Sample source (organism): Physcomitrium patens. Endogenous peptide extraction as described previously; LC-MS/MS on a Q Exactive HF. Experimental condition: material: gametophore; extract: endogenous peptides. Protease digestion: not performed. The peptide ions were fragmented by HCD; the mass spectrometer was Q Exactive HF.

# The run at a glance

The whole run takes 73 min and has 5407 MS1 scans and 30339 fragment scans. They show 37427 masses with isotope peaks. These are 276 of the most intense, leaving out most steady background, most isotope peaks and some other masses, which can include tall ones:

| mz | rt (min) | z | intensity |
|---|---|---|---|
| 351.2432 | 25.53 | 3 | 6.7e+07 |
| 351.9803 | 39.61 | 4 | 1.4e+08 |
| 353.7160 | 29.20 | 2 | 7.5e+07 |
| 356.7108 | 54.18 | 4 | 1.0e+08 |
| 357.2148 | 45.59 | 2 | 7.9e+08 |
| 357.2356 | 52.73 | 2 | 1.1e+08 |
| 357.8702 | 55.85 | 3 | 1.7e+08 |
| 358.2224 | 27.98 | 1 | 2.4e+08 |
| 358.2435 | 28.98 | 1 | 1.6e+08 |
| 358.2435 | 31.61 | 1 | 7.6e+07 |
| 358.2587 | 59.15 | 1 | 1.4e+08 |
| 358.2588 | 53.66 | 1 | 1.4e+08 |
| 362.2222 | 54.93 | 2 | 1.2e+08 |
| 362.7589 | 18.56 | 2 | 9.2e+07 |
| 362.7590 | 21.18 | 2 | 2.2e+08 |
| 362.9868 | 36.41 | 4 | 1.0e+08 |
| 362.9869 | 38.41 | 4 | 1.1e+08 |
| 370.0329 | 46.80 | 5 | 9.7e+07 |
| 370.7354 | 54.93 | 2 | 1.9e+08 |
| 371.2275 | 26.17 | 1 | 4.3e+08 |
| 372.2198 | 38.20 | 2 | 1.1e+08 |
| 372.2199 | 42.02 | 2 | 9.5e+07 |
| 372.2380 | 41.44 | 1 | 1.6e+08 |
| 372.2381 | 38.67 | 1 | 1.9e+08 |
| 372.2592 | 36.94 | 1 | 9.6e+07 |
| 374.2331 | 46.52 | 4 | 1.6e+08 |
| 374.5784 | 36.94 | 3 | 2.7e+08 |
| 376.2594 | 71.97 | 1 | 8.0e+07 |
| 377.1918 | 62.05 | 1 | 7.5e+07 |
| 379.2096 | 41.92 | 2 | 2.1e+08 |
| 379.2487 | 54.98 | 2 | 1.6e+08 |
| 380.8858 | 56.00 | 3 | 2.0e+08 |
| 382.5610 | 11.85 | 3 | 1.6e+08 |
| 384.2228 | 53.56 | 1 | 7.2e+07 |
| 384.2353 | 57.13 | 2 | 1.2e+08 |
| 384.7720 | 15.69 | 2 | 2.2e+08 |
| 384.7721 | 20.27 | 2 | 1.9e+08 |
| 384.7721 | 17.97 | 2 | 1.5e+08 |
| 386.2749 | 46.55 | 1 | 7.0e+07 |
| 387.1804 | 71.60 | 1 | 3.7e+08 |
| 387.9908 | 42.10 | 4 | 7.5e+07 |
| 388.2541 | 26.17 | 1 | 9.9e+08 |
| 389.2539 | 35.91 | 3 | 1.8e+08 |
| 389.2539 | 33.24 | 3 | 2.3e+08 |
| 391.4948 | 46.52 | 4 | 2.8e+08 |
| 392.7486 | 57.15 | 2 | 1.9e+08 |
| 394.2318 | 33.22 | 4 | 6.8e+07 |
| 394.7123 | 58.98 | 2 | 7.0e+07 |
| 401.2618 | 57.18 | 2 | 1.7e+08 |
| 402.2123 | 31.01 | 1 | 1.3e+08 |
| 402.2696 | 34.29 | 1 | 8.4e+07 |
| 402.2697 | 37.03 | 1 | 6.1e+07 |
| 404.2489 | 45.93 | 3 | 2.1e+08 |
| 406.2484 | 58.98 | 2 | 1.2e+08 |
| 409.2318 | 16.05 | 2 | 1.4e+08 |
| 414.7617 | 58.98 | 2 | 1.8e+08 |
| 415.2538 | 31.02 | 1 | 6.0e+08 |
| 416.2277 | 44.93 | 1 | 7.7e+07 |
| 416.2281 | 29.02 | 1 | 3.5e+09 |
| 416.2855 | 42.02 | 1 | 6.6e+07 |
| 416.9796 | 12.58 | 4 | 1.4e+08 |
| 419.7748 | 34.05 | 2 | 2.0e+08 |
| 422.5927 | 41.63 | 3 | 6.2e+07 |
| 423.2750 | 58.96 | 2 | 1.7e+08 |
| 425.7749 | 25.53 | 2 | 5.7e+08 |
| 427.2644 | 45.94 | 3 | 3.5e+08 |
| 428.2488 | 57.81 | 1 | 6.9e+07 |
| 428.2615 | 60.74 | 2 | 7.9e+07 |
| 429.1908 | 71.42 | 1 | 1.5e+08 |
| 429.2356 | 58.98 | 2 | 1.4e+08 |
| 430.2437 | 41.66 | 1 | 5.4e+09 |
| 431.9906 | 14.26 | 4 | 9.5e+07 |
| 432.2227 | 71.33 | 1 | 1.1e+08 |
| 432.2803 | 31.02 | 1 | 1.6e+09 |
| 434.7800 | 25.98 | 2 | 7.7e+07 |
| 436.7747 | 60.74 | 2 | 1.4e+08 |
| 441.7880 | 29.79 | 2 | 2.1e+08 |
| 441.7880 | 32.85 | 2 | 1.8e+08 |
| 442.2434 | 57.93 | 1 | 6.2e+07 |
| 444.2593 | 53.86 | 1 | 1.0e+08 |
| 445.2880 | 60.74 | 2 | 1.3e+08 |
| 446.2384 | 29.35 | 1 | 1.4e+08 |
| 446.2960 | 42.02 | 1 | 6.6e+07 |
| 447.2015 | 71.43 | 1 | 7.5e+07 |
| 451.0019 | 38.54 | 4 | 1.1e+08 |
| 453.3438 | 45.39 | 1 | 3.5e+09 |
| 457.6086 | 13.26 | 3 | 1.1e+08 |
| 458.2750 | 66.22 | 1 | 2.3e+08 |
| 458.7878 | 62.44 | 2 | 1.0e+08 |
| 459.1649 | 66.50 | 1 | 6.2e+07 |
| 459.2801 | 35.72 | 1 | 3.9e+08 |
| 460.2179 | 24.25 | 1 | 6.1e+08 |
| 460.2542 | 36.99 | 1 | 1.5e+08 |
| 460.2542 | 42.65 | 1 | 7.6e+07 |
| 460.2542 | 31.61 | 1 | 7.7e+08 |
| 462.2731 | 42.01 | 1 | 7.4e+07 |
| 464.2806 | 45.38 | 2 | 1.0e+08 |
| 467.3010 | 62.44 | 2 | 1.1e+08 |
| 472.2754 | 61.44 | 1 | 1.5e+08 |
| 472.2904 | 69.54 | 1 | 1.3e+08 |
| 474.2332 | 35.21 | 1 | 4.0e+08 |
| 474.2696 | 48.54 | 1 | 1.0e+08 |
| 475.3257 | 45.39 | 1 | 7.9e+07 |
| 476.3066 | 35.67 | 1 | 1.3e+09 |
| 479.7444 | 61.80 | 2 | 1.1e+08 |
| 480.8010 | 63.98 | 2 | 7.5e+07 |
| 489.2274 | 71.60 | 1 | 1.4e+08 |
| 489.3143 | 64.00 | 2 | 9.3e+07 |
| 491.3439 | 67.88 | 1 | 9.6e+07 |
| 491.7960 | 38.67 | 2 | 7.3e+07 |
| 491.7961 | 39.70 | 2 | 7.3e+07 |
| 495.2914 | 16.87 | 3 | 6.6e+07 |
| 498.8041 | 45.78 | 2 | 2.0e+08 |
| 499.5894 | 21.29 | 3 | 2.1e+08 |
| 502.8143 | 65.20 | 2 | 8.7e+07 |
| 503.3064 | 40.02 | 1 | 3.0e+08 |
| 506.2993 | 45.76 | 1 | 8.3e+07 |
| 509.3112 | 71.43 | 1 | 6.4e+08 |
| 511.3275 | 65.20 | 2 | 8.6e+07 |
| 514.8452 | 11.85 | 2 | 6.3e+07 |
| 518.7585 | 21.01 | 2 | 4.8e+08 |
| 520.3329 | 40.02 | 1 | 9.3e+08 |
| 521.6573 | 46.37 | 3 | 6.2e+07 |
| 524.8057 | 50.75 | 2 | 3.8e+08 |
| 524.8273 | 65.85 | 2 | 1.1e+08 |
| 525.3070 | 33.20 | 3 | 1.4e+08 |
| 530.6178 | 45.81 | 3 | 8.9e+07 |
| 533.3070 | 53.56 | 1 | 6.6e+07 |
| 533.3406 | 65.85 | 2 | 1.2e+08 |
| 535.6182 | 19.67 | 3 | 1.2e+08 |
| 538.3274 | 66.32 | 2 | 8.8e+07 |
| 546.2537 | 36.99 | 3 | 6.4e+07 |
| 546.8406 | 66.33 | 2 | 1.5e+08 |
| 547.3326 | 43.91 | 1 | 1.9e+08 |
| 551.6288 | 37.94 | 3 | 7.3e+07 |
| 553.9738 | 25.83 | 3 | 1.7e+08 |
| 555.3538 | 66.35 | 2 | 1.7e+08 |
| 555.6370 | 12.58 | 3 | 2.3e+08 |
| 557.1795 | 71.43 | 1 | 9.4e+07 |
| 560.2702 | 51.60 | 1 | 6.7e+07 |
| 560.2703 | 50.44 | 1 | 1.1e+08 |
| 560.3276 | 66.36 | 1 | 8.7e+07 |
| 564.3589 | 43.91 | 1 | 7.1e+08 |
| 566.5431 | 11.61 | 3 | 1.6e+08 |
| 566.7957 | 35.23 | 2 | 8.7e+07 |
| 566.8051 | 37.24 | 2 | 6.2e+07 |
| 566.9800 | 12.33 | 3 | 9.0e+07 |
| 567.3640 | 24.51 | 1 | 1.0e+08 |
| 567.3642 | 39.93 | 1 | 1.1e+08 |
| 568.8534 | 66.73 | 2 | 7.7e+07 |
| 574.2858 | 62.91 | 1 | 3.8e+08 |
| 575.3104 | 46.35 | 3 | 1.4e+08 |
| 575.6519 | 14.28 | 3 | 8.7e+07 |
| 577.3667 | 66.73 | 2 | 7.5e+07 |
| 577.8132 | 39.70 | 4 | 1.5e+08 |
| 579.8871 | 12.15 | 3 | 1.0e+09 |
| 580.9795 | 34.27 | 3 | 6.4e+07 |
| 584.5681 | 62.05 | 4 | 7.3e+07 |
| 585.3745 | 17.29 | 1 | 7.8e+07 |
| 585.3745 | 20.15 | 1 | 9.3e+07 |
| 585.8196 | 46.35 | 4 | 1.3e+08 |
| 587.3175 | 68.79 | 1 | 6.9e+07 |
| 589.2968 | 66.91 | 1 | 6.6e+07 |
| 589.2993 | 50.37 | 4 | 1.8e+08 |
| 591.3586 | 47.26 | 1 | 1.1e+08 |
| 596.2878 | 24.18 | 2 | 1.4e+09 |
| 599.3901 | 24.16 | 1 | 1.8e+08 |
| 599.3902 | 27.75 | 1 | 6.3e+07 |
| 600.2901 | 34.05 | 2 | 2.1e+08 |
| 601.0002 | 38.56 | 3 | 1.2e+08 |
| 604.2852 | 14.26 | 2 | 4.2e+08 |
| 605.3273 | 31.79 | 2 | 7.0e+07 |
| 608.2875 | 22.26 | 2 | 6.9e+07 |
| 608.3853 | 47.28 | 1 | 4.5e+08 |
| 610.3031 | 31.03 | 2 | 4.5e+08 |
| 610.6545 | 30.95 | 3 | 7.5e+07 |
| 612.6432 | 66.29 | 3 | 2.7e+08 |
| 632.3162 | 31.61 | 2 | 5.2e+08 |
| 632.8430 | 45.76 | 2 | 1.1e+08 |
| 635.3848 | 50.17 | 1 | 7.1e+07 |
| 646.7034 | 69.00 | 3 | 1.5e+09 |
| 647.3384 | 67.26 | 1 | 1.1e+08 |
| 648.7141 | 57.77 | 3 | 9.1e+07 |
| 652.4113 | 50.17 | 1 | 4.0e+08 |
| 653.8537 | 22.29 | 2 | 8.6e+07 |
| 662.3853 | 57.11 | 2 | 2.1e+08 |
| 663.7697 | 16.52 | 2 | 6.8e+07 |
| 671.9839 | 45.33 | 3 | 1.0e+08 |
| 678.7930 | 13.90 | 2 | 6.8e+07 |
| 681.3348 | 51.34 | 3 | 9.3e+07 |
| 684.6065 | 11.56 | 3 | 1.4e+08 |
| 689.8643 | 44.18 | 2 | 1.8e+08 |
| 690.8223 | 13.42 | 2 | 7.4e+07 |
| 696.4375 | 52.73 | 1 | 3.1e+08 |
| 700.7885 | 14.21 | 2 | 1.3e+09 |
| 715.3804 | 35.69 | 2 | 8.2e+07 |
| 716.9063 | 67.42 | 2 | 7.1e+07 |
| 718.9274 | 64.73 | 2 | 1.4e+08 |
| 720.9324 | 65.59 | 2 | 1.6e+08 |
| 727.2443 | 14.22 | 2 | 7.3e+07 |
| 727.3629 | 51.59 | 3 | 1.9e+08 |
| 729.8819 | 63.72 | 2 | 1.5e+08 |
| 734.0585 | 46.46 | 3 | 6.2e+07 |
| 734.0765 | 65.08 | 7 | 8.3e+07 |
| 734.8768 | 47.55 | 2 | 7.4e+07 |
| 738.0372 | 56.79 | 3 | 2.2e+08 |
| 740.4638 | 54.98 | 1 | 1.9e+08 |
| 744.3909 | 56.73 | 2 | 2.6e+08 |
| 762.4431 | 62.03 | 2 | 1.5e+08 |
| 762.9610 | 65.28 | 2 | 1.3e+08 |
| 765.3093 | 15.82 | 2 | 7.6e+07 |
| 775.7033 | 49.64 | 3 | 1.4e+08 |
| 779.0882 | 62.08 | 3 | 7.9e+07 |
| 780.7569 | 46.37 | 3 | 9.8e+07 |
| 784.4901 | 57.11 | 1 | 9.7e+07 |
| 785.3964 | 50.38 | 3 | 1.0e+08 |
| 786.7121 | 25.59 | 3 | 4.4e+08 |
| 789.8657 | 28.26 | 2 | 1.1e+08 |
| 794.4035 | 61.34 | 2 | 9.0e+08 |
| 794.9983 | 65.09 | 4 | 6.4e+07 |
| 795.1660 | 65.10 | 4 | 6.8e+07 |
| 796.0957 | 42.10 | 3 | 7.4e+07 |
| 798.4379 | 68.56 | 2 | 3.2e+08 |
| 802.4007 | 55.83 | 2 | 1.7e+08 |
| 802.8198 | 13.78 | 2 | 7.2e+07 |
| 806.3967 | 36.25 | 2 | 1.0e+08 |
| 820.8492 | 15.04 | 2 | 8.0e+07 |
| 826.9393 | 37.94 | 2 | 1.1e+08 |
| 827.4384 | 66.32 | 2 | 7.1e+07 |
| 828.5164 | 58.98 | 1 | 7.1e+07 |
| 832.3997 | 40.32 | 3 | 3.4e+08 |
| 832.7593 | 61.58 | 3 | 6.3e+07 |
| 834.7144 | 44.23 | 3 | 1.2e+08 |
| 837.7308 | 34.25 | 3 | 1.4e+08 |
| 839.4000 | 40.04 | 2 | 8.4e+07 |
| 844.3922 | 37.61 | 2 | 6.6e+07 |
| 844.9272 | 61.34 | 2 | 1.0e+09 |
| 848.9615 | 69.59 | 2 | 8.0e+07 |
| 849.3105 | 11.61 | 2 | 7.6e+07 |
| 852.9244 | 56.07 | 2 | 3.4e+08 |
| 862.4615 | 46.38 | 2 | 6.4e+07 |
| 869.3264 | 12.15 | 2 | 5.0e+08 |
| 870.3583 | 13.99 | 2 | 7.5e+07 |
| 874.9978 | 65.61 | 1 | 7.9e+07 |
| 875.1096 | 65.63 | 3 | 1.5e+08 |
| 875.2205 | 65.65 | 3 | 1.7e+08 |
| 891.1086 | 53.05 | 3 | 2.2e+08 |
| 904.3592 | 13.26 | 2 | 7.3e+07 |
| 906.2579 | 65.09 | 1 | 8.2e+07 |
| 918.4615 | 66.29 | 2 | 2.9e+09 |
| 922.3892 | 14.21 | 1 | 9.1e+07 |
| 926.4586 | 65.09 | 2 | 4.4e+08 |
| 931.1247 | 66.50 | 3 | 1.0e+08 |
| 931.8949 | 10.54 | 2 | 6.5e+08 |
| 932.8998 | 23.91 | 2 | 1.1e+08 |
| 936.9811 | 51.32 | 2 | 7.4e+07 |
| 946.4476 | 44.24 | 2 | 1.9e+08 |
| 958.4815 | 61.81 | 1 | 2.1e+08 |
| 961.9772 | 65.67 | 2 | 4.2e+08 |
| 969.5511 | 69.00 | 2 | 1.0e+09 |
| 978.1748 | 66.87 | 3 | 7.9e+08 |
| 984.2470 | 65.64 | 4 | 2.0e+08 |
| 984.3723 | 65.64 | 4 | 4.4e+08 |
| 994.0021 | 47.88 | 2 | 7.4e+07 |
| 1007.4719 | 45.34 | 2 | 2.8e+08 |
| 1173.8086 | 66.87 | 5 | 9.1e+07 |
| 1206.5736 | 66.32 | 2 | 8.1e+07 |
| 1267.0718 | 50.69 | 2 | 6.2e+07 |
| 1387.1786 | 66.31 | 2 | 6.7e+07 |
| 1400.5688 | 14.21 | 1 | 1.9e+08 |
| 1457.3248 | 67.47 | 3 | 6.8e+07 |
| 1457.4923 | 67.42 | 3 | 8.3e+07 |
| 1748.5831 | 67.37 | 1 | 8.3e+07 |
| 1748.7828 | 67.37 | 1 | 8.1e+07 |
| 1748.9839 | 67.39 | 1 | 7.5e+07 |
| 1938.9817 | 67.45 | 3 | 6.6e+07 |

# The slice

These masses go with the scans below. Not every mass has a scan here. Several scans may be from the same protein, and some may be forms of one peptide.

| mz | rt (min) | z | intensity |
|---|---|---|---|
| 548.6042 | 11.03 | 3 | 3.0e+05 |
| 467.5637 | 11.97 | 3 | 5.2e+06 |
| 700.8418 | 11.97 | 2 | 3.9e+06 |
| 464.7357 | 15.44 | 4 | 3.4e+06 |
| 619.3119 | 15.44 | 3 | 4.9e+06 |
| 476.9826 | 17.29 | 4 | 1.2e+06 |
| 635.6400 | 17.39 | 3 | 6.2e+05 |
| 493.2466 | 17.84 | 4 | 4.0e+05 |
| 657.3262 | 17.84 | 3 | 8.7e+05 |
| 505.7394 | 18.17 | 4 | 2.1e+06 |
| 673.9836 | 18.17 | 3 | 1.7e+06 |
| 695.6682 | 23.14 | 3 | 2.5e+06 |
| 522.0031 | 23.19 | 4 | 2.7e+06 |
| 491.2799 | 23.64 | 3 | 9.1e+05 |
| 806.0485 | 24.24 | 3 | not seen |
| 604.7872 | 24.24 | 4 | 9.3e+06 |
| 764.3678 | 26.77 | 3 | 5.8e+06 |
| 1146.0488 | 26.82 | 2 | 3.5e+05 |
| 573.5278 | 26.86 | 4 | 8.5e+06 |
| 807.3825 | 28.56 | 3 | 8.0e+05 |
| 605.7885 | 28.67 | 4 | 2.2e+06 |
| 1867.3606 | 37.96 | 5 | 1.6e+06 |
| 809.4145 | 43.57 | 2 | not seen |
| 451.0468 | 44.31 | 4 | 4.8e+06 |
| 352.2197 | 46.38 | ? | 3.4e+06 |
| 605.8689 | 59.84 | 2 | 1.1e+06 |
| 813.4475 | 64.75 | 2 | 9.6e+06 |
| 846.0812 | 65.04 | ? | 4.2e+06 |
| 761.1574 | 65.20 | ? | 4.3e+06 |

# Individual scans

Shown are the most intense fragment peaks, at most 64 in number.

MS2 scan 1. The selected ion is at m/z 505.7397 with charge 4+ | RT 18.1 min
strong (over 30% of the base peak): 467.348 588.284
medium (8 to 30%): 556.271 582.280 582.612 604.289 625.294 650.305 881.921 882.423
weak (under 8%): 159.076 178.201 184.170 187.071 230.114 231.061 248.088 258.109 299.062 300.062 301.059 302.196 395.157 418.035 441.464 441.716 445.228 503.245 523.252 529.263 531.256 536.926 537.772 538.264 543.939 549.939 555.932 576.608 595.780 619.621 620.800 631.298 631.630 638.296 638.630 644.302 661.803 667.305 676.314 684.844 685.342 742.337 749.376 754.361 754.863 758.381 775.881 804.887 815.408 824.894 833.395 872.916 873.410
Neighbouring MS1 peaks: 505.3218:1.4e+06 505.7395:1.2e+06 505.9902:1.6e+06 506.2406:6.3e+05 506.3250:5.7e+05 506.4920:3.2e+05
Labelled peaks:
GT internal: 159.076
GE internal: 187.071
a3: 230.114
y2-NH3: 231.061
y2: 248.088
b3: 258.109
y3: 395.157
y16^4: 441.464
y16^4 isotope: 441.716
y13^3: 503.245
y4: 523.252
y9-NH3^2: 531.256
y14^3: 536.926
y15^3: 555.932
PGTGKD internal: 556.271
y16^3: 588.284
y10-NH3^2: 595.780
y10^2: 604.289
y17^3: 631.298
y17^3 isotope: 631.630
y18^3: 650.305
y11^2: 661.803
y13^2: 754.361
y13^2 isotope: 754.863
y14^2: 804.887
y15^2: 833.395
y16-H2O^2: 872.916
y16-NH3^2: 873.410
y16^2: 881.921
y16^2 isotope: 882.423
Proposed peptide: AGEPGTGKDERNLGDKFND
Posterior probability: 0.99
Source protein: Uncharacterized protein (LOC112279575, A0A2K1KUE8)

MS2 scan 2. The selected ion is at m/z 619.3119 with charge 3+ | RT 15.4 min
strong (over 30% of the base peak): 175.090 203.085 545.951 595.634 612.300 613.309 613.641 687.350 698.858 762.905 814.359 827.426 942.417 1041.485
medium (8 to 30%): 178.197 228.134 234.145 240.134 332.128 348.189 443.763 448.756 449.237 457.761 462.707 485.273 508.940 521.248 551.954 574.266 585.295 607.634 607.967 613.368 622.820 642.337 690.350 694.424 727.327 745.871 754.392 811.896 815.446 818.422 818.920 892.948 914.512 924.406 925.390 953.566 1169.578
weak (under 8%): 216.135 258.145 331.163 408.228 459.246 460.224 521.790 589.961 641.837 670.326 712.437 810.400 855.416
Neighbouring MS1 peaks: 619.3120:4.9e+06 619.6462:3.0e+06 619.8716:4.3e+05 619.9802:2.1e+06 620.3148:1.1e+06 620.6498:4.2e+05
Labelled peaks:
a2: 175.090
b2: 203.085
y2-H2O: 216.135
NI internal: 228.134
y2: 234.145
EK-H2O internal: 240.134
EK internal: 258.145
y3-NH3: 331.163
b3: 332.128
y3: 348.189
b7^2: 408.228
b8-H2O^2: 448.756
y4: 449.237
b8^2: 457.761
b4: 460.224
y8-H2O^2: 462.707
EKNI internal: 485.273
y13^3: 508.940
y9^2: 521.248
b9^2: 521.790
y14^3: 551.954
b5: 574.266
y10^2: 585.295
y15^3: 595.634
y5: 612.300
precursor-H2O^3: 613.309
precursor-NH3^3: 613.641
b11^2: 622.820
y11^2: 641.837
y11^2 isotope: 642.337
b6-NH3: 670.326
b6: 687.350
y12-NH3^2: 690.350
y12^2: 698.858
y6: 727.327
b13-H2O^2: 745.871
y13-NH3^2: 754.392
y13^2: 762.905
b14^2: 811.896
y7: 814.359
b7: 815.446
y14-H2O^2: 818.422
y14-NH3^2: 818.920
y14^2: 827.426
b15^2: 855.416
y15^2: 892.948
b8: 914.512
y8-H2O: 924.406
y8-NH3: 925.390
y8: 942.417
y9: 1041.485
y10: 1169.578
Proposed peptide: AMEKNIKVQSDYTNSK
Posterior probability: 0.99
Source protein: Uncharacterized protein (LOC112279575, A0A2K1KUE8)

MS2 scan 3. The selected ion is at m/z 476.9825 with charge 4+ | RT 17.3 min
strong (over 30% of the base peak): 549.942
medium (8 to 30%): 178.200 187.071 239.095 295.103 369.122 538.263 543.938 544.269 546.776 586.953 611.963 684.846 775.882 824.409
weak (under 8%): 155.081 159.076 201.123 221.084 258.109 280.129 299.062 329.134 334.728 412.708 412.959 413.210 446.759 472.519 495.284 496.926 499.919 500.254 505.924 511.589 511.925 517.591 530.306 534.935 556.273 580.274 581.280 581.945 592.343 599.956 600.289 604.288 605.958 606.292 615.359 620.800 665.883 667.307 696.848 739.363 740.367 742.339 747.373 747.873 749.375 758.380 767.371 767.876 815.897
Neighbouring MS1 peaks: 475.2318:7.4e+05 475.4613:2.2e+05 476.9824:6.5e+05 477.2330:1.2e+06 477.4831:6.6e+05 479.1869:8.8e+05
Relative to scan 1, this peptide measures about 115.03 Da lighter. Recurring here: scan 1's b3. Shifted by that mass, divided by the ion's charge: that scan's y3 to 280.129 (y2 here), y10^2 to 546.776 (y9^2 here), y11^2 to 604.288 (y10^2 here), y13^2 to 696.848 (y12^2 here), y14^2 to 747.373 (y13^2 here).
Labelled peaks:
PG internal: 155.081
GT internal: 159.076
GE internal: 187.071
b3: 258.109
y2: 280.129
y15^4: 412.708
y15^4 isotope: 412.959
y15^4 2nd isotope: 413.210
y14^3: 517.591
y9-NH3^2: 538.263
y9^2: 546.776
y15^3: 549.942
PGTGKD internal: 556.273
y5: 580.274
y10^2: 604.288
y17^3: 611.963
y12^2: 696.848
y13^2: 747.373
y13^2 isotope: 747.873
y14-NH3^2: 767.371
y14-NH3^2 isotope: 767.876
y14^2: 775.882
y15-NH3^2: 815.897
y15^2: 824.409
Proposed peptide: AGEPGTGKDERNLGDKFN
Posterior probability: 0.99
Source protein: Uncharacterized protein (LOC112279575, A0A2K1KUE8)

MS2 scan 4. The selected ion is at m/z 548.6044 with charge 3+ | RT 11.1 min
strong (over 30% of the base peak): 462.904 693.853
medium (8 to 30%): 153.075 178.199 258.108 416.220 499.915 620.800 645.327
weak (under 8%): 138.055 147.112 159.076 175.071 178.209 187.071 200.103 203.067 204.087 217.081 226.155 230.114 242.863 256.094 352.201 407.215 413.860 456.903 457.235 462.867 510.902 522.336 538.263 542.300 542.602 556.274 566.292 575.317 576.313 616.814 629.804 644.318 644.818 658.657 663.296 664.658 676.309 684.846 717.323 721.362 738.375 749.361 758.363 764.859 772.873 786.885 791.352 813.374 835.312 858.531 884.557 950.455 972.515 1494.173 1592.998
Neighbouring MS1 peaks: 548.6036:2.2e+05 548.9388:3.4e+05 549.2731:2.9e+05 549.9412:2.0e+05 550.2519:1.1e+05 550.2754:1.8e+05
Relative to scan 3, this peptide measures about 261.11 Da lighter. Shared peaks include that scan's b3. Moved by the same mass, divided by the ion's charge: scan 3's y9^2 to 416.220 (y7^2 here), y12^2 to 566.292 (y10^2 here), y13^2 to 616.814 (y11^2 here), y14^2 to 645.327 (y12^2 here), y15^2 to 693.853 (y13^2 here).
Labelled peaks:
y1: 147.112
GT internal: 159.076
GE internal: 187.071
a3: 230.114
b3: 258.108
y7-H2O^2: 407.215
y7^2: 416.220
y13^3: 462.904
precursor-H2O^3: 542.602
PGTGKD internal: 556.274
y10^2: 566.292
y11^2: 616.814
y12^2: 645.327
y13-H2O^2: 684.846
y13^2: 693.853
y15^2: 786.885
b9: 813.374
Proposed peptide: AGEPGTGKDERNLGDK
Posterior probability: 0.99
Source protein: Uncharacterized protein (LOC112279575, A0A2K1KUE8)

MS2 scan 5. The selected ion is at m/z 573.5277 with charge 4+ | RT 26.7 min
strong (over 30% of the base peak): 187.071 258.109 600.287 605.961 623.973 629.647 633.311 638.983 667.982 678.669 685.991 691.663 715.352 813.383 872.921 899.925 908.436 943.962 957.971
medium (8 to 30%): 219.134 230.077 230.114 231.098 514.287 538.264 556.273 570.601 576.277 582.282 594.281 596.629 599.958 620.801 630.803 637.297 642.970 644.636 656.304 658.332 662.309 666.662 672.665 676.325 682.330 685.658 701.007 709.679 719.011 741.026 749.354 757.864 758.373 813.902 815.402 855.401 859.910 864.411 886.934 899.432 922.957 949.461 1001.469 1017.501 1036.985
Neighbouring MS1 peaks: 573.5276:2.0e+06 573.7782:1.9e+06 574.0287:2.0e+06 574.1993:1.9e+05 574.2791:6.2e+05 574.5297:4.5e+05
Compared with scan 1, this peptide measures about 271.15 Da heavier. Shared peaks include scan 1's b3. Shifted by that mass, divided by the ion's charge: that scan's y16^2 to 1017.501 (y19^2 here), y16^3 to 678.669 (y19^3 here).
Labelled peaks:
y2: 219.134
a3: 230.114
b3: 258.109
PGTGKD internal: 556.273
b18^3: 629.647
b19^3: 667.982
y19^3: 678.669
b20^3: 691.663
b15^2: 749.354
b9: 813.383
b17^2: 886.934
b18^2: 943.962
b19^2: 1001.469
y19^2: 1017.501
b20^2: 1036.985
Proposed peptide: AGEPGTGKDERNLGDKFNDAVT
Posterior probability: 0.90
Source protein: Uncharacterized protein (LOC112279575, A0A2K1KUE8)

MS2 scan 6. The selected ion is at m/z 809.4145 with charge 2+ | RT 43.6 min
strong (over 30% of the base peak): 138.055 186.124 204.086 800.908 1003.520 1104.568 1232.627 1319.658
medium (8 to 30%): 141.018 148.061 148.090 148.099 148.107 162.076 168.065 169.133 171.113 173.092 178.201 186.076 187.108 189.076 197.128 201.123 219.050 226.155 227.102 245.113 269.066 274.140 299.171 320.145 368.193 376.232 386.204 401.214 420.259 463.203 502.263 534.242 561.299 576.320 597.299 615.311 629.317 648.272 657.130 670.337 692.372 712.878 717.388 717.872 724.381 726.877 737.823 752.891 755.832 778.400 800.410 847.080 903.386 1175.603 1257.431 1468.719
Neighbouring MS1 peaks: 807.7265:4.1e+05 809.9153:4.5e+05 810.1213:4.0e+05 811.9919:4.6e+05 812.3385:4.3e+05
Labelled peaks:
PV-CO internal: 169.133
AT internal: 173.092
GK internal: 186.124
PV internal: 197.128
b3: 299.171
b4-H2O: 368.193
b4: 386.204
y8^2: 502.263
b7-H2O: 597.299
b7: 615.311
b13^2: 670.337
y5: 692.372
b14-H2O^2: 717.872
y13^2: 724.381
b14^2: 726.877
y14^2: 752.891
precursor-H2O^2: 800.410
precursor-NH3^2: 800.908
y8: 1003.520
y9: 1104.568
y10: 1175.603
y11: 1232.627
y12: 1319.658
Proposed peptide: [Acetyl]-AGKSGATPVDREQIF
Posterior probability: 0.99
Source protein: Mitochondrial import inner membrane translocase subunit (LOC112289214, A9RTV9)

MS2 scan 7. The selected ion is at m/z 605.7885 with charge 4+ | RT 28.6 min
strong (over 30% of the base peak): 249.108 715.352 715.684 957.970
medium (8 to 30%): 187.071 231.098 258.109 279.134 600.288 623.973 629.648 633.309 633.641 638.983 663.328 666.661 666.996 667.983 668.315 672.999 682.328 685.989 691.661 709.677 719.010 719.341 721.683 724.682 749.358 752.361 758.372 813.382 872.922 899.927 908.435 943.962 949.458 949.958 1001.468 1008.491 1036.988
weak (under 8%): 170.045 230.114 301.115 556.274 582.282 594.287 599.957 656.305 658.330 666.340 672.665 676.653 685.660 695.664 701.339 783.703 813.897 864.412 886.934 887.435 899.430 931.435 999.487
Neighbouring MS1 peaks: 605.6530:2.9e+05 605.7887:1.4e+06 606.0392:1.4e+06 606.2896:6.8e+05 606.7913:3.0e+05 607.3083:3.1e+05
Relative to scan 5, the neutral mass is about 129.04 Da heavier. Recurring here: that scan's b9, b15^2, b17^2, b18^2, b19^2, b19^3, b20^2 and b20^3. Shifted by that mass, divided by the ion's charge: that scan's y19^3 to 721.683 (y20^3 here).
Labelled peaks:
a3: 230.114
y2-H2O: 231.098
y2: 249.108
b3: 258.109
NDA internal: 301.115
PGTGKD internal: 556.274
b13^2: 663.328
b19^3: 667.983
b19^3 isotope: 668.315
b20^3: 691.661
y20^3: 721.683
b21^3: 724.682
b15^2: 749.358
b22^3: 758.372
y22^3: 783.703
b9: 813.382
b17^2: 886.934
b17^2 isotope: 887.435
b18^2: 943.962
b19^2: 1001.468
b20^2: 1036.988
Proposed peptide: AGEPGTGKDERNLGDKFNDAVTE
Posterior probability: 0.99
Source protein: Uncharacterized protein (LOC112279575, A0A2K1KUE8)

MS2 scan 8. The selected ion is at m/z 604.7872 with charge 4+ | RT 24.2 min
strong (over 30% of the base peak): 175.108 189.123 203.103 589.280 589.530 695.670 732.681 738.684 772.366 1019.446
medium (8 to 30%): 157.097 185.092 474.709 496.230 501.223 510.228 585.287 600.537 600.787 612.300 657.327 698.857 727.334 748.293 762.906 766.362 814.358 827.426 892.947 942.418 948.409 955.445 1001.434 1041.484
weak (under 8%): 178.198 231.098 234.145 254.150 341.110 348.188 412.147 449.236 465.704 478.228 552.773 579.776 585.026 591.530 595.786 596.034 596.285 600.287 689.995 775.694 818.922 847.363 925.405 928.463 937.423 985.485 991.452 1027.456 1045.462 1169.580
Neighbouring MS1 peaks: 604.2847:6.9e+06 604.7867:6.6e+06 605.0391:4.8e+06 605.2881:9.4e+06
Relative to scan 2, the neutral mass is about 560.21 Da heavier. The peaks in common include that scan's y7, y8, y9, y10, y12^2, y13^2, y14^2 and y15^2. Shifted by that mass, divided by the ion's charge: that scan's y13^3 to 695.670 (y18^3 here), y14^3 to 738.684 (y19^3 here).
Labelled peaks:
a2: 175.108
b2-H2O: 185.092
b2: 203.103
TE internal: 231.098
y2: 234.145
y3: 348.188
y4: 449.236
precursor-H2O^4: 600.287
precursor-NH3^4: 600.537
precursor-NH3^4 isotope: 600.787
y5: 612.300
y17^3: 657.327
y18^3: 695.670
y12^2: 698.857
y19^3: 738.684
y13^2: 762.906
y20^3: 772.366
y7: 814.358
y14^2: 827.426
y15^2: 892.947
y16^2: 928.463
y8: 942.418
y17^2: 985.485
y9: 1041.484
y10: 1169.580
Proposed peptide: TTEDNAMEKNIKVQSDYTNSK
Posterior probability: 0.99
Source protein: Uncharacterized protein (LOC112279575, A0A2K1KUE8)

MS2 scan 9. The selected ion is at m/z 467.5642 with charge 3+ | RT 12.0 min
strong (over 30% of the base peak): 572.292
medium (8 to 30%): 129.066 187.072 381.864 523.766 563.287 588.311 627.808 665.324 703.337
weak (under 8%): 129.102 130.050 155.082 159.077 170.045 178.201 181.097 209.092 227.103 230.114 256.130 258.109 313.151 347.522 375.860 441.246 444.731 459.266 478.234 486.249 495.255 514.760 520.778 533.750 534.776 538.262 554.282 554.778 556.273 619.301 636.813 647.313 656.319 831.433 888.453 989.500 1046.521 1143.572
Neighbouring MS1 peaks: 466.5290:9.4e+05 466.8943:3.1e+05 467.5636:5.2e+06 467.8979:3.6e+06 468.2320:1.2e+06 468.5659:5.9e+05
Against scan 4, the neutral mass is about 243.12 Da lighter. Recurring here: scan 4's b3. Moved by the same mass, divided by the ion's charge: scan 4's y10^2 to 444.731 (y8^2 here), y11^2 to 495.255 (y9^2 here), y12^2 to 523.766 (y10^2 here), y13^2 to 572.292 (y11^2 here), y13^3 to 381.864 (y11^3 here).
Labelled peaks:
b2: 129.066
PG internal: 155.082
GT internal: 159.077
GE internal: 187.072
EP-H2O internal: 209.092
EP internal: 227.103
a3: 230.114
PGT internal: 256.130
b3: 258.109
PGTG internal: 313.151
y11^3: 381.864
PGTGK internal: 441.246
y8^2: 444.731
y4: 459.266
y9-H2O^2: 486.249
y9^2: 495.255
y10-H2O^2: 514.760
y10^2: 523.766
PGTGKD internal: 556.273
y11-H2O^2: 563.287
y11^2: 572.292
y5: 588.311
y12-H2O^2: 627.808
y12^2: 636.813
y13-H2O^2: 656.319
y13^2: 665.324
y6: 703.337
y7: 831.433
y8: 888.453
y9: 989.500
y10: 1046.521
y11: 1143.572
Proposed peptide: AGEPGTGKDERNLG
Posterior probability: 0.99
Source protein: Uncharacterized protein (LOC112279575, A0A2K1KUE8)

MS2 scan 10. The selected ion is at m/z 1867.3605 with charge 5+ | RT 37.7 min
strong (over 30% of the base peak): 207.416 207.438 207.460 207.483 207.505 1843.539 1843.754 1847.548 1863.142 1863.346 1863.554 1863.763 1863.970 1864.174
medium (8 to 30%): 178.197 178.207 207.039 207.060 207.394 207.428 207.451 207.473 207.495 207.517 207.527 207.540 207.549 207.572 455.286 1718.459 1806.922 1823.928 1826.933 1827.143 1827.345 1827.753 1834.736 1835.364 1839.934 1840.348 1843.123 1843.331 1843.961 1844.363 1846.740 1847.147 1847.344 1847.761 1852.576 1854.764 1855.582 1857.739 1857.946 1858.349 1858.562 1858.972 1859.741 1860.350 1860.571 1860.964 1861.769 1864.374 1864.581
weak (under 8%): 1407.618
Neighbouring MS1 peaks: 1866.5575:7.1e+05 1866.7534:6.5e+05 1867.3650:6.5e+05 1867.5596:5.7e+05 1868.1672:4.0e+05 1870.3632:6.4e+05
Labelled peaks: none
Proposed peptide: not identified

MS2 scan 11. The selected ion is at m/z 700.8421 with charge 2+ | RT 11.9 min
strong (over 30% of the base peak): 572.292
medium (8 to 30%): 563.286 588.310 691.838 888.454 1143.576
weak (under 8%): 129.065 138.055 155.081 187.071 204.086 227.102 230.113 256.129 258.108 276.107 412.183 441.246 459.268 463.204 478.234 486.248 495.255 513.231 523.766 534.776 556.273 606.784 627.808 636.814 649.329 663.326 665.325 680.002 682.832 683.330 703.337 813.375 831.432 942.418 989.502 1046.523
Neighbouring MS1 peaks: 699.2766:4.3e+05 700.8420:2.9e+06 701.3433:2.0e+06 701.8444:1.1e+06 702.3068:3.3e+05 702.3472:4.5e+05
Same neutral mass as scan 9, at another charge and at about the same time. Shared peaks include that scan's y9, y9^2, y10, y10^2, y11, y11^2, y12^2 and y13^2.
Labelled peaks:
b2: 129.065
PG internal: 155.081
GE internal: 187.071
EP internal: 227.102
a3: 230.113
PGT internal: 256.129
b3: 258.108
b5: 412.183
PGTGK internal: 441.246
y4: 459.268
b10-NH3^2: 463.204
y9-H2O^2: 486.248
y9^2: 495.255
b6: 513.231
y10^2: 523.766
PGTGKD internal: 556.273
y11-H2O^2: 563.286
y11^2: 572.292
y5: 588.310
b12^2: 606.784
y12-H2O^2: 627.808
y12^2: 636.814
b13^2: 663.326
y13^2: 665.325
precursor-H2O^2: 691.838
y6: 703.337
b9: 813.375
y7: 831.432
y8: 888.454
b10: 942.418
y9: 989.502
y10: 1046.523
y11: 1143.576
Proposed peptide: AGEPGTGKDERNLG
Posterior probability: 0.99
Source protein: Uncharacterized protein (LOC112279575, A0A2K1KUE8)

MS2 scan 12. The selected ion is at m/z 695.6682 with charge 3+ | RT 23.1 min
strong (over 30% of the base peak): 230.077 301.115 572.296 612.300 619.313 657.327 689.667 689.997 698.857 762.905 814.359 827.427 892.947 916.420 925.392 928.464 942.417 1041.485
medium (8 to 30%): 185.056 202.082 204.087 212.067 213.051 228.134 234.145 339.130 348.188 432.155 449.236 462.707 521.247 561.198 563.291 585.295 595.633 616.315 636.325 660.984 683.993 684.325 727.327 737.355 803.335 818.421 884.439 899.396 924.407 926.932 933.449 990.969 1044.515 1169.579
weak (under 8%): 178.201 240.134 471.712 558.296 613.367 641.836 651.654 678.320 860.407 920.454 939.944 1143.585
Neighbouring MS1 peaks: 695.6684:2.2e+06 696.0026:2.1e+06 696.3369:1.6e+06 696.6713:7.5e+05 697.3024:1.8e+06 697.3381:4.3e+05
Compared with scan 2, the neutral mass is about 229.07 Da heavier. The peaks in common include scan 2's y10, y10^2, y11^2, y12^2, y13^2, y14^2, y15^2 and y15^3. Moved by the same mass: scan 2's b2 to 432.155 (b4 here), b3 to 561.198 (b5 here), b5 to 803.335 (b7 here), b6 to 916.420 (b8 here), b7 to 1044.515 (b9 here).
Labelled peaks:
a2: 202.082
b2-H2O: 212.067
b2-NH3: 213.051
NI internal: 228.134
b2: 230.077
y2: 234.145
b3: 301.115
y3: 348.188
b4: 432.155
y4: 449.236
y8-H2O^2: 462.707
y8^2: 471.712
y9^2: 521.247
b5: 561.198
b10-H2O^2: 563.291
b10^2: 572.296
y10^2: 585.295
y15^3: 595.633
y5: 612.300
y16^3: 619.313
b11^2: 636.325
y11^2: 641.836
y17^3: 657.327
precursor-H2O^3: 689.667
precursor-NH3^3: 689.997
y12^2: 698.857
y6: 727.327
b13^2: 737.355
y13^2: 762.905
b7: 803.335
y7: 814.359
y14-H2O^2: 818.421
y14^2: 827.427
b15-H2O^2: 860.407
y15-NH3^2: 884.439
y15^2: 892.947
b8-NH3: 899.396
b8: 916.420
y8-H2O: 924.407
y8-NH3: 925.392
y16^2: 928.464
y8: 942.417
y9: 1041.485
b9: 1044.515
b10: 1143.585
y10: 1169.579
Proposed peptide: DNAMEKNIKVQSDYTNSK
Posterior probability: 0.99
Source protein: Uncharacterized protein (LOC112279575, A0A2K1KUE8)

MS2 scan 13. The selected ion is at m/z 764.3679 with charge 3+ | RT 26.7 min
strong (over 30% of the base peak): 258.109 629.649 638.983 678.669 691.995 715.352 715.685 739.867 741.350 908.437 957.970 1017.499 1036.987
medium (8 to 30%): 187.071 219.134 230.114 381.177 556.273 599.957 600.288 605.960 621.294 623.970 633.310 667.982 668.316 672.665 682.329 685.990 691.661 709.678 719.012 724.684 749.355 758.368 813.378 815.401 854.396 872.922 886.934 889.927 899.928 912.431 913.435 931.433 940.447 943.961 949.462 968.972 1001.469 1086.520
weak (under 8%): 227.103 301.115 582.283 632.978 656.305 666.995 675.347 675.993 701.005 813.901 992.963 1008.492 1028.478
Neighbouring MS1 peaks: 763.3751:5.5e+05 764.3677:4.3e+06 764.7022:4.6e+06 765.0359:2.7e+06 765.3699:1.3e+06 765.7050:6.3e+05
The same neutral mass as scan 5, at another charge and at about the same time. Recurring here: that scan's b15^2, b17^2, b18^2, b19^2, b20^2, y2, y19^2 and y19^3.
Labelled peaks:
y2: 219.134
a3: 230.114
b3: 258.109
NDA internal: 301.115
PGTGKD internal: 556.273
y12^2: 675.347
y19^3: 678.669
y13^2: 739.867
b15^2: 749.355
precursor-H2O^3: 758.368
b9: 813.378
b17^2: 886.934
b18^2: 943.961
y18^2: 968.972
b19-NH3^2: 992.963
b19^2: 1001.469
y19-H2O^2: 1008.492
y19^2: 1017.499
b20-NH3^2: 1028.478
b20^2: 1036.987
b21^2: 1086.520
Proposed peptide: AGEPGTGKDERNLGDKFNDAVT
Posterior probability: 0.99
Source protein: Uncharacterized protein (LOC112279575, A0A2K1KUE8)

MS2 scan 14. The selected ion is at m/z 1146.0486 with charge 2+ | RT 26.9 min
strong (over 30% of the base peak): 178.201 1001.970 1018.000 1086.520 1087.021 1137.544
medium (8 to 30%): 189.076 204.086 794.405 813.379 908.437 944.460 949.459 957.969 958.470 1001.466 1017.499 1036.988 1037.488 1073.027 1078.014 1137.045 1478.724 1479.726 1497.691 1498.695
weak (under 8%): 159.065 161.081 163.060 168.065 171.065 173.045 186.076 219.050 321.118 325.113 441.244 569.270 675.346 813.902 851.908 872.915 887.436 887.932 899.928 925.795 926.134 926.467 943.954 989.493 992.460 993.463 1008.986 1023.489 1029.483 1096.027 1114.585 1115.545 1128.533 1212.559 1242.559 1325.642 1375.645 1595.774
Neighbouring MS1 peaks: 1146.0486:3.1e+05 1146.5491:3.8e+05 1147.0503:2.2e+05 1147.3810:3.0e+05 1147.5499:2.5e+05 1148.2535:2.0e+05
Same neutral mass as scan 13, in a different charge state and at about the same time. Shared peaks include that scan's b9, b18^2, b19^2, b20^2, b21^2, y12^2 and y19^2.
Labelled peaks:
PGTGK internal: 441.244
y12^2: 675.346
y7: 794.405
b9: 813.379
b18^2: 943.954
b18^2 isotope: 944.460
b19-H2O^2: 992.460
b19^2: 1001.466
b19^2 isotope: 1001.970
y19-NH3^2: 1008.986
y19^2: 1017.499
b20^2: 1036.988
b20^2 isotope: 1037.488
b21-NH3^2: 1078.014
b21^2: 1086.520
b21^2 isotope: 1087.021
precursor-H2O^2: 1137.045
precursor-NH3^2: 1137.544
b12: 1212.559
b13: 1325.642
y13: 1478.724
y13 isotope: 1479.726
b15: 1497.691
b15 isotope: 1498.695
Proposed peptide: AGEPGTGKDERNLGDKFNDAVT
Posterior probability: 0.90
Source protein: Uncharacterized protein (LOC112279575, A0A2K1KUE8)

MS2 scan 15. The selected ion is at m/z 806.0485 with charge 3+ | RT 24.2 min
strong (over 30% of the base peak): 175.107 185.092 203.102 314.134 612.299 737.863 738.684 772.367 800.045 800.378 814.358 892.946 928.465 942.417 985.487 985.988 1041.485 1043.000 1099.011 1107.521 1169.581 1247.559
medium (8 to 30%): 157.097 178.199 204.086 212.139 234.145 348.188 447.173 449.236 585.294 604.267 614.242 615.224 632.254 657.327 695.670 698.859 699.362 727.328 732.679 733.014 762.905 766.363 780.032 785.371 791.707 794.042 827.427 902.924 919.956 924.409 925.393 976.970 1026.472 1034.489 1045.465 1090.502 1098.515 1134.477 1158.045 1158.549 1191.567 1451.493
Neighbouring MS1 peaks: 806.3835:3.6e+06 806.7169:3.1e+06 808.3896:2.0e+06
The same neutral mass as scan 8, at another charge and at about the same time. Shared peaks include scan 8's y13^2, y14^2, y15^2, y16^2, y17^2, y18^3, y19^3 and y20^3.
Labelled peaks:
a2: 175.107
b2-H2O: 185.092
b2: 203.102
y2: 234.145
b3-H2O: 314.134
y3: 348.188
b4: 447.173
y4: 449.236
y10^2: 585.294
y5: 612.299
b6-H2O: 614.242
b6-NH3: 615.224
b6: 632.254
y18^3: 695.670
y12^2: 698.859
y12^2 isotope: 699.362
y6: 727.328
b13^2: 737.863
y19^3: 738.684
y13^2: 762.905
y20^3: 772.367
precursor-H2O^3: 800.045
precursor-NH3^3: 800.378
y7: 814.358
y14^2: 827.427
y15^2: 892.946
b16^2: 902.924
y16-NH3^2: 919.956
y8-H2O: 924.409
y8-NH3: 925.393
y16^2: 928.465
y8: 942.417
y17-NH3^2: 976.970
y17^2: 985.487
y17^2 isotope: 985.988
b18-NH3^2: 1026.472
y18-NH3^2: 1034.489
y9: 1041.485
y18^2: 1043.000
y19-H2O^2: 1098.515
y19-NH3^2: 1099.011
y19^2: 1107.521
b10: 1134.477
y20^2: 1158.045
y20^2 isotope: 1158.549
y10: 1169.581
b11: 1247.559
Proposed peptide: TTEDNAMEKNIKVQSDYTNSK
Posterior probability: 0.99
Source protein: Uncharacterized protein (LOC112279575, A0A2K1KUE8)

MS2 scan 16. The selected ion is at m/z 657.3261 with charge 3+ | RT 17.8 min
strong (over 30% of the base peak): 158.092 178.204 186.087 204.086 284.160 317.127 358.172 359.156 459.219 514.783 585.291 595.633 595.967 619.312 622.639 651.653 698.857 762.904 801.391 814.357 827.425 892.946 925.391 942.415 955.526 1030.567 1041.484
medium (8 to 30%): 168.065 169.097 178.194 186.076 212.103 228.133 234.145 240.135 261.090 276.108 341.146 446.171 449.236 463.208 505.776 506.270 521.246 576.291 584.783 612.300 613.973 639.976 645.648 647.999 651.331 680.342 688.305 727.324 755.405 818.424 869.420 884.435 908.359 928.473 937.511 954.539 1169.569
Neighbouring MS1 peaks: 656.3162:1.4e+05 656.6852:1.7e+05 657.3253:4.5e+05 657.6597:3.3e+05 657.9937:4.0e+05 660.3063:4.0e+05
Compared with scan 2, the neutral mass is about 114.04 Da heavier. Recurring here: scan 2's y9^2, y10, y10^2, y12^2, y13^2, y14^2, y15^2 and y15^3. Shifted by that mass, divided by the ion's charge: scan 2's b2 to 317.127 (b3 here), b3 to 446.171 (b4 here), b5 to 688.305 (b6 here), b6 to 801.391 (b7 here), b8^2 to 514.783 (b9^2 here).
Labelled peaks:
a2: 158.092
b2: 186.087
NI internal: 228.133
y2: 234.145
ME internal: 261.090
b3: 317.127
b4: 446.171
y4: 449.236
b9-H2O^2: 505.776
b9-NH3^2: 506.270
b9^2: 514.783
y9^2: 521.246
y10-H2O^2: 576.291
y10^2: 585.291
y15^3: 595.633
y15^3 isotope: 595.967
y5: 612.300
y16^3: 619.312
precursor-NH3^3: 651.653
b6: 688.305
y12^2: 698.857
y6: 727.324
y13^2: 762.904
b7: 801.391
y7: 814.357
y14-H2O^2: 818.424
y14^2: 827.425
y15-NH3^2: 884.435
y15^2: 892.946
y8-NH3: 925.391
y8: 942.415
y9: 1041.484
y10: 1169.569
Proposed peptide: NAMEKNIKVQSDYTNSK
Posterior probability: 0.99
Source protein: Uncharacterized protein (LOC112279575, A0A2K1KUE8)

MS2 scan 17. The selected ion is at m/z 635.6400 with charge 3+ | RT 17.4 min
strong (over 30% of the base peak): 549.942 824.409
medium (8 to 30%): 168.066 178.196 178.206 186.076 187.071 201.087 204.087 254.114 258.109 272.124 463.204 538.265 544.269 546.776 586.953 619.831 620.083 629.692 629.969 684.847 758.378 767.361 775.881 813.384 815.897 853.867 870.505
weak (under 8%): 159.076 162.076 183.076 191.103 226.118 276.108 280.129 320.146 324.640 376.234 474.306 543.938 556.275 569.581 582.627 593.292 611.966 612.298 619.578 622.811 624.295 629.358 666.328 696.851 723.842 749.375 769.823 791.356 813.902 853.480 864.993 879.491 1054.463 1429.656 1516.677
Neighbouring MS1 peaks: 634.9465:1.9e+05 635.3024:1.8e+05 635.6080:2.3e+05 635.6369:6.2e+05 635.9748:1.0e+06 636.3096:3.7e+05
The same neutral mass as scan 3, in a different charge state and at about the same time. Shared peaks include scan 3's b3, y2, y9^2, y12^2, y14^2, y15^2, y15^3 and y17^3.
Labelled peaks:
b3: 258.109
y2: 280.129
b10-NH3^2: 463.204
y9-NH3^2: 538.265
y9^2: 546.776
y15^3: 549.942
PGTGKD internal: 556.275
y17^3: 611.966
y17^3 isotope: 612.298
precursor-NH3^3: 629.969
y12^2: 696.851
y14^2: 775.881
y15-NH3^2: 815.897
y15^2: 824.409
Proposed peptide: AGEPGTGKDERNLGDKFN
Posterior probability: 0.90
Source protein: Uncharacterized protein (LOC112279575, A0A2K1KUE8)

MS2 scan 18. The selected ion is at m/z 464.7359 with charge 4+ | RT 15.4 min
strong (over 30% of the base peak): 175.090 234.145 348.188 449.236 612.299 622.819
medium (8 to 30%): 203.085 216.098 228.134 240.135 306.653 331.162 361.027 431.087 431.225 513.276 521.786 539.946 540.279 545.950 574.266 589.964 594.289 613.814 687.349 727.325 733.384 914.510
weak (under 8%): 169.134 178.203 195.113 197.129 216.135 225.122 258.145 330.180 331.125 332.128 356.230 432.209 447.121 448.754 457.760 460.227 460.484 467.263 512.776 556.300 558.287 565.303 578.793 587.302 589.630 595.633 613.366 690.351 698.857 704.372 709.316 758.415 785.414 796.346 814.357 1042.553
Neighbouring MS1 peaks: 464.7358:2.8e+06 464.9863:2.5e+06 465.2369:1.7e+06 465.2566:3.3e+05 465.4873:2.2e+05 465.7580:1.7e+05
The same neutral mass as scan 2, in a different charge state and at about the same time. The peaks in common include scan 2's y2, y3, y4, y5, y6, y7, y12^2 and y15^3.
Labelled peaks:
a2: 175.090
b2: 203.085
QS internal: 216.098
y2-H2O: 216.135
y4^2: 225.122
NI internal: 228.134
y2: 234.145
EK-H2O internal: 240.135
EK internal: 258.145
y5^2: 306.653
y3-H2O: 330.180
QSD internal: 331.125
y3-NH3: 331.162
b3: 332.128
y3: 348.188
KNI internal: 356.230
y4-H2O: 431.225
y4-NH3: 432.209
b8-H2O^2: 448.754
y4: 449.236
b8^2: 457.760
b4: 460.227
precursor-NH3^4: 460.484
b9-NH3^2: 513.276
b9^2: 521.786
b10-H2O^2: 556.300
b10^2: 565.303
b5: 574.266
y5-H2O: 594.289
y15^3: 595.633
y5: 612.299
b11-H2O^2: 613.814
b11^2: 622.819
b6: 687.349
y12^2: 698.857
y6-H2O: 709.316
y6: 727.325
y7-H2O: 796.346
y7: 814.357
b8: 914.510
Proposed peptide: AMEKNIKVQSDYTNSK
Posterior probability: 0.99
Source protein: Uncharacterized protein (LOC112279575, A0A2K1KUE8)

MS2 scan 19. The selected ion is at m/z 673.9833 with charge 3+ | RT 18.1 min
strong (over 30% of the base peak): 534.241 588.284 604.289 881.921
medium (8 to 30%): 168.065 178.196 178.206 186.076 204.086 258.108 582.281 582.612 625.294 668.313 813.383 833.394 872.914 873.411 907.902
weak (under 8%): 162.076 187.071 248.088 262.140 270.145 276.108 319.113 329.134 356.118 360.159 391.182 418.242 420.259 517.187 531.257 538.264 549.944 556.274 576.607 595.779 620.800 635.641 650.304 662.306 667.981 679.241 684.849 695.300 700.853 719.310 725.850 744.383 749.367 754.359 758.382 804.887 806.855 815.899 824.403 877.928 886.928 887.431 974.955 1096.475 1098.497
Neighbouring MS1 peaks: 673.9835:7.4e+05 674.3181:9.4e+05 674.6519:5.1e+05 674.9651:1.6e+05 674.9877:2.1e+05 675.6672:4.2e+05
The same neutral mass as scan 1, at another charge and at about the same time. Recurring here: scan 1's y2, y10^2, y13^2, y14^2, y15^2, y16^2, y16^3 and y18^3.
Labelled peaks:
y2: 248.088
b3: 258.108
y9-NH3^2: 531.257
PGTGKD internal: 556.274
y16^3: 588.284
y10-NH3^2: 595.779
y10^2: 604.289
y18^3: 650.304
precursor-H2O^3: 667.981
precursor-NH3^3: 668.313
y6: 695.300
y12^2: 725.850
y13^2: 754.359
y14^2: 804.887
y15^2: 833.394
y16-H2O^2: 872.914
y16-NH3^2: 873.411
b17-H2O^2: 877.928
y16^2: 881.921
b17^2: 886.928
b17^2 isotope: 887.431
y18^2: 974.955
Proposed peptide: AGEPGTGKDERNLGDKFND
Posterior probability: 0.99
Source protein: Uncharacterized protein (LOC112279575, A0A2K1KUE8)

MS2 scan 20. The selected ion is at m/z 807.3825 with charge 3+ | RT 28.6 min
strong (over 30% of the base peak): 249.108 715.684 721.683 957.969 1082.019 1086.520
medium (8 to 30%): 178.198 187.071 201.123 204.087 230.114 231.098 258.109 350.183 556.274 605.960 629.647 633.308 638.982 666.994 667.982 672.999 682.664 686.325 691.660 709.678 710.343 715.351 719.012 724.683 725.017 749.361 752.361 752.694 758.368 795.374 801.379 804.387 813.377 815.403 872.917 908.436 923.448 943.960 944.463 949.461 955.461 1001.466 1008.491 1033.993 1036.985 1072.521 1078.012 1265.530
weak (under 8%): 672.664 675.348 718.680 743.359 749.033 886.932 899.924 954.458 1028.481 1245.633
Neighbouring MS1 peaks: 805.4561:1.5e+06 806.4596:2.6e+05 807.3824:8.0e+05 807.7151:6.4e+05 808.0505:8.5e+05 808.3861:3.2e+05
Same neutral mass as scan 7, in a different charge state and at about the same time. Recurring here: that scan's b3, b9, b17^2, b18^2, b19^2, b20^2, y2 and y20^3.
Labelled peaks:
GE internal: 187.071
VT internal: 201.123
a3: 230.114
y2-H2O: 231.098
y2: 249.108
b3: 258.109
PGTGKD internal: 556.274
y20^3: 721.683
precursor-H2O^3: 801.379
y14^2: 804.387
b9: 813.377
b17^2: 886.932
y8: 923.448
b18^2: 943.960
b18^2 isotope: 944.463
y17^2: 954.458
b19^2: 1001.466
b20-NH3^2: 1028.481
b20^2: 1036.985
b21-NH3^2: 1078.012
y20^2: 1082.019
b21^2: 1086.520
Proposed peptide: AGEPGTGKDERNLGDKFNDAVTE
Posterior probability: 0.90
Source protein: Uncharacterized protein (LOC112279575, A0A2K1KUE8)

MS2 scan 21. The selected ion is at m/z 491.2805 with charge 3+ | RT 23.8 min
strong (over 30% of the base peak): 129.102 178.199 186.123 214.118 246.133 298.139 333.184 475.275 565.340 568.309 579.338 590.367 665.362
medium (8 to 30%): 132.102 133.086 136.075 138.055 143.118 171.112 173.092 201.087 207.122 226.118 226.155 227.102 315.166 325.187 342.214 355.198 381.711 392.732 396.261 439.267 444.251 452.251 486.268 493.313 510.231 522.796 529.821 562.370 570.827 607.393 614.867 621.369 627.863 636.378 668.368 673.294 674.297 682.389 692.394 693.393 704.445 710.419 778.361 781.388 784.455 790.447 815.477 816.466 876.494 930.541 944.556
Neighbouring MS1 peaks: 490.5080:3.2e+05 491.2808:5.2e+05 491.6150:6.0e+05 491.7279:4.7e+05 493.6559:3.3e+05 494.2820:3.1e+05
Labelled peaks:
a2: 186.123
y2-NH3: 201.087
b2: 214.118
y3-NH3: 298.139
y3: 315.166
b3-NH3: 325.187
b6^2: 333.184
b3: 342.214
KPE internal: 355.198
b7^2: 381.711
PKGL internal: 396.261
b4: 439.267
y9-NH3^2: 444.251
KPEP internal: 452.251
PPKGL internal: 493.313
b10^2: 522.796
b5: 568.309
b11-NH3^2: 570.827
b11^2: 579.338
PPPKGL internal: 590.367
PKGLPQ internal: 621.369
b12^2: 627.863
b6: 665.362
y7-NH3: 693.393
y7: 710.419
y8-NH3: 790.447
Proposed peptide: NVKPEPPPKGLPQA
Posterior probability: 0.99
Source protein: Auxin response factor (LOC112293334, A0A2K1J7D0)

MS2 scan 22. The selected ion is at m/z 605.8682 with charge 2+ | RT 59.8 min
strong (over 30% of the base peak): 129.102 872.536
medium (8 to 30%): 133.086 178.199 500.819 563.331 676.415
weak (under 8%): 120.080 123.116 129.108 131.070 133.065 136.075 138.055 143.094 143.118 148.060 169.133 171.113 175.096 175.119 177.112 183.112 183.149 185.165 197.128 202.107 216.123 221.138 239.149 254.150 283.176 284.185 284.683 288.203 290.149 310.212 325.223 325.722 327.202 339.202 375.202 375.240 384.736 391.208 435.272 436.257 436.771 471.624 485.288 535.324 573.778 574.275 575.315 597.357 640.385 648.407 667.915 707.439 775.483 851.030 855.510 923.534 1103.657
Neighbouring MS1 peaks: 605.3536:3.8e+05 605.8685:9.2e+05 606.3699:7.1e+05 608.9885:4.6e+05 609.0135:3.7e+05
Labelled peaks:
immonium F: 120.080
PV-CO internal: 169.133
y1: 175.119
a2: 183.112
PV internal: 197.128
y2: 288.203
PVI internal: 310.212
VKP internal: 325.223
b3: 339.202
y3: 435.272
b4: 436.257
y7^2: 436.771
y8^2: 500.819
b5: 535.324
y4: 563.331
precursor-NH3^2: 597.357
b6: 648.407
y5: 676.415
y6: 775.483
y7-NH3: 855.510
y7: 872.536
b8: 923.534
Proposed peptide: [Gln->pyro-Glu]-QVKPVIQFIR
Posterior probability: 0.50
Alternative assignments: [Gln->pyro-Glu]-QVKPVLQFIR (0.50)
Mass alone cannot separate the I and L versions.
Source protein: Photosystem II reaction center Psb28 protein (LOC112289131, A0A2K1JV65)

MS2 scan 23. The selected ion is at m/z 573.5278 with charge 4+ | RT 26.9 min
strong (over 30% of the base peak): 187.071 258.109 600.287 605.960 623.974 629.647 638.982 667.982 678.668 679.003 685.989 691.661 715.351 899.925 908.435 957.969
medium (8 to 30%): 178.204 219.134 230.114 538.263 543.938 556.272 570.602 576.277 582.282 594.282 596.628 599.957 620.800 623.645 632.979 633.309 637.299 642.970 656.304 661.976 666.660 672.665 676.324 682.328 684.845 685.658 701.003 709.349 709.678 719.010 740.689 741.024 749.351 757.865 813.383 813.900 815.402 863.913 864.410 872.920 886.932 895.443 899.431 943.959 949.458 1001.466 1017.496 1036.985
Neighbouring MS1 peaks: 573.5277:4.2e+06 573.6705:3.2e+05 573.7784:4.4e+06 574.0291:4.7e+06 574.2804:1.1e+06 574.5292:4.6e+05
Same neutral mass as scan 13, in a different charge state and at about the same time. The peaks in common include that scan's b15^2, b17^2, b18^2, b19^2, b20^2, y2, y19^2 and y19^3.
Labelled peaks:
y2: 219.134
a3: 230.114
b3: 258.109
PGTGKD internal: 556.272
b19^3: 667.982
y19^3: 678.668
y19^3 isotope: 679.003
b20^3: 691.661
y21^3: 740.689
y21^3 isotope: 741.024
b15^2: 749.351
b9: 813.383
b17^2: 886.932
b18^2: 943.959
b19^2: 1001.466
y19^2: 1017.496
b20^2: 1036.985
Proposed peptide: AGEPGTGKDERNLGDKFNDAVT
Posterior probability: 0.90
Source protein: Uncharacterized protein (LOC112279575, A0A2K1KUE8)

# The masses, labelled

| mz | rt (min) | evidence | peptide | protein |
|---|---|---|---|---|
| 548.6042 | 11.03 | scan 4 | AGEPGTGKDERNLGDK | Uncharacterized protein (A0A2K1KUE8) |
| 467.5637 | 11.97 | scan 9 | AGEPGTGKDERNLG | Uncharacterized protein (A0A2K1KUE8) |
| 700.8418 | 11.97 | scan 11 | AGEPGTGKDERNLG | Uncharacterized protein (A0A2K1KUE8) |
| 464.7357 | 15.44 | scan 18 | AMEKNIKVQSDYTNSK | Uncharacterized protein (A0A2K1KUE8) |
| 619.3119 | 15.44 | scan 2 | AMEKNIKVQSDYTNSK | Uncharacterized protein (A0A2K1KUE8) |
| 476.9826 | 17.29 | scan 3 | AGEPGTGKDERNLGDKFN | Uncharacterized protein (A0A2K1KUE8) |
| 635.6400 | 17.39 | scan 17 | AGEPGTGKDERNLGDKFN | Uncharacterized protein (A0A2K1KUE8) |
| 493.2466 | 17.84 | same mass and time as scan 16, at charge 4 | NAMEKNIKVQSDYTNSK | Uncharacterized protein (A0A2K1KUE8) |
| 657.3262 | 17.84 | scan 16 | NAMEKNIKVQSDYTNSK | Uncharacterized protein (A0A2K1KUE8) |
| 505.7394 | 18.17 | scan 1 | AGEPGTGKDERNLGDKFND | Uncharacterized protein (A0A2K1KUE8) |
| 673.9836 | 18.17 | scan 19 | AGEPGTGKDERNLGDKFND | Uncharacterized protein (A0A2K1KUE8) |
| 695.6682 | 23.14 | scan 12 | DNAMEKNIKVQSDYTNSK | Uncharacterized protein (A0A2K1KUE8) |
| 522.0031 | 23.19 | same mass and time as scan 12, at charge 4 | DNAMEKNIKVQSDYTNSK | Uncharacterized protein (A0A2K1KUE8) |
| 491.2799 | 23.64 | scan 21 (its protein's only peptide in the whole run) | NVKPEPPPKGLPQA | Auxin response factor (A0A2K1J7D0) (rests on one peptide) |
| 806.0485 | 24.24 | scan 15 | TTEDNAMEKNIKVQSDYTNSK | Uncharacterized protein (A0A2K1KUE8) |
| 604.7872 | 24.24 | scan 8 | TTEDNAMEKNIKVQSDYTNSK | Uncharacterized protein (A0A2K1KUE8) |
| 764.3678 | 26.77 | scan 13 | AGEPGTGKDERNLGDKFNDAVT | Uncharacterized protein (A0A2K1KUE8) |
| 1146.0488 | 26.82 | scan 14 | AGEPGTGKDERNLGDKFNDAVT | Uncharacterized protein (A0A2K1KUE8) |
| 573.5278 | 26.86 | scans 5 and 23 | AGEPGTGKDERNLGDKFNDAVT | Uncharacterized protein (A0A2K1KUE8) |
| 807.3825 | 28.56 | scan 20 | AGEPGTGKDERNLGDKFNDAVTE | Uncharacterized protein (A0A2K1KUE8) |
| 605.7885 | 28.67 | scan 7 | AGEPGTGKDERNLGDKFNDAVTE | Uncharacterized protein (A0A2K1KUE8) |
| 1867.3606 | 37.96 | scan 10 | unknown | - |
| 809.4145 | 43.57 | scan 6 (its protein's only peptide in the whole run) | [Acetyl]-AGKSGATPVDREQIF | Mitochondrial import inner membrane translocase subunit (A9RTV9) (rests on one peptide) |
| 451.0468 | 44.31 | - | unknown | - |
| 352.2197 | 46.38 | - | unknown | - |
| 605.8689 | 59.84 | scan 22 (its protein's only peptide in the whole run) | [Gln->pyro-Glu]-QVKPVIQFIR (I or L uncertain) | Photosystem II reaction center Psb28 protein (A0A2K1JV65) (rests on one peptide) |
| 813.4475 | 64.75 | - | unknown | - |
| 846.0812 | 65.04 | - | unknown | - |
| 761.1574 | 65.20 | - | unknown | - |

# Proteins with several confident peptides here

- Scans 1, 2, 3, 4, 5, 7, 8, 9, 11, 12, 13, 14, 15, 16, 17, 18, 19, 20 and 23: 10 peptides of Uncharacterized protein (LOC112279575, A0A2K1KUE8). These scans cover residues 50-72 and 154-174 of its 174 residues.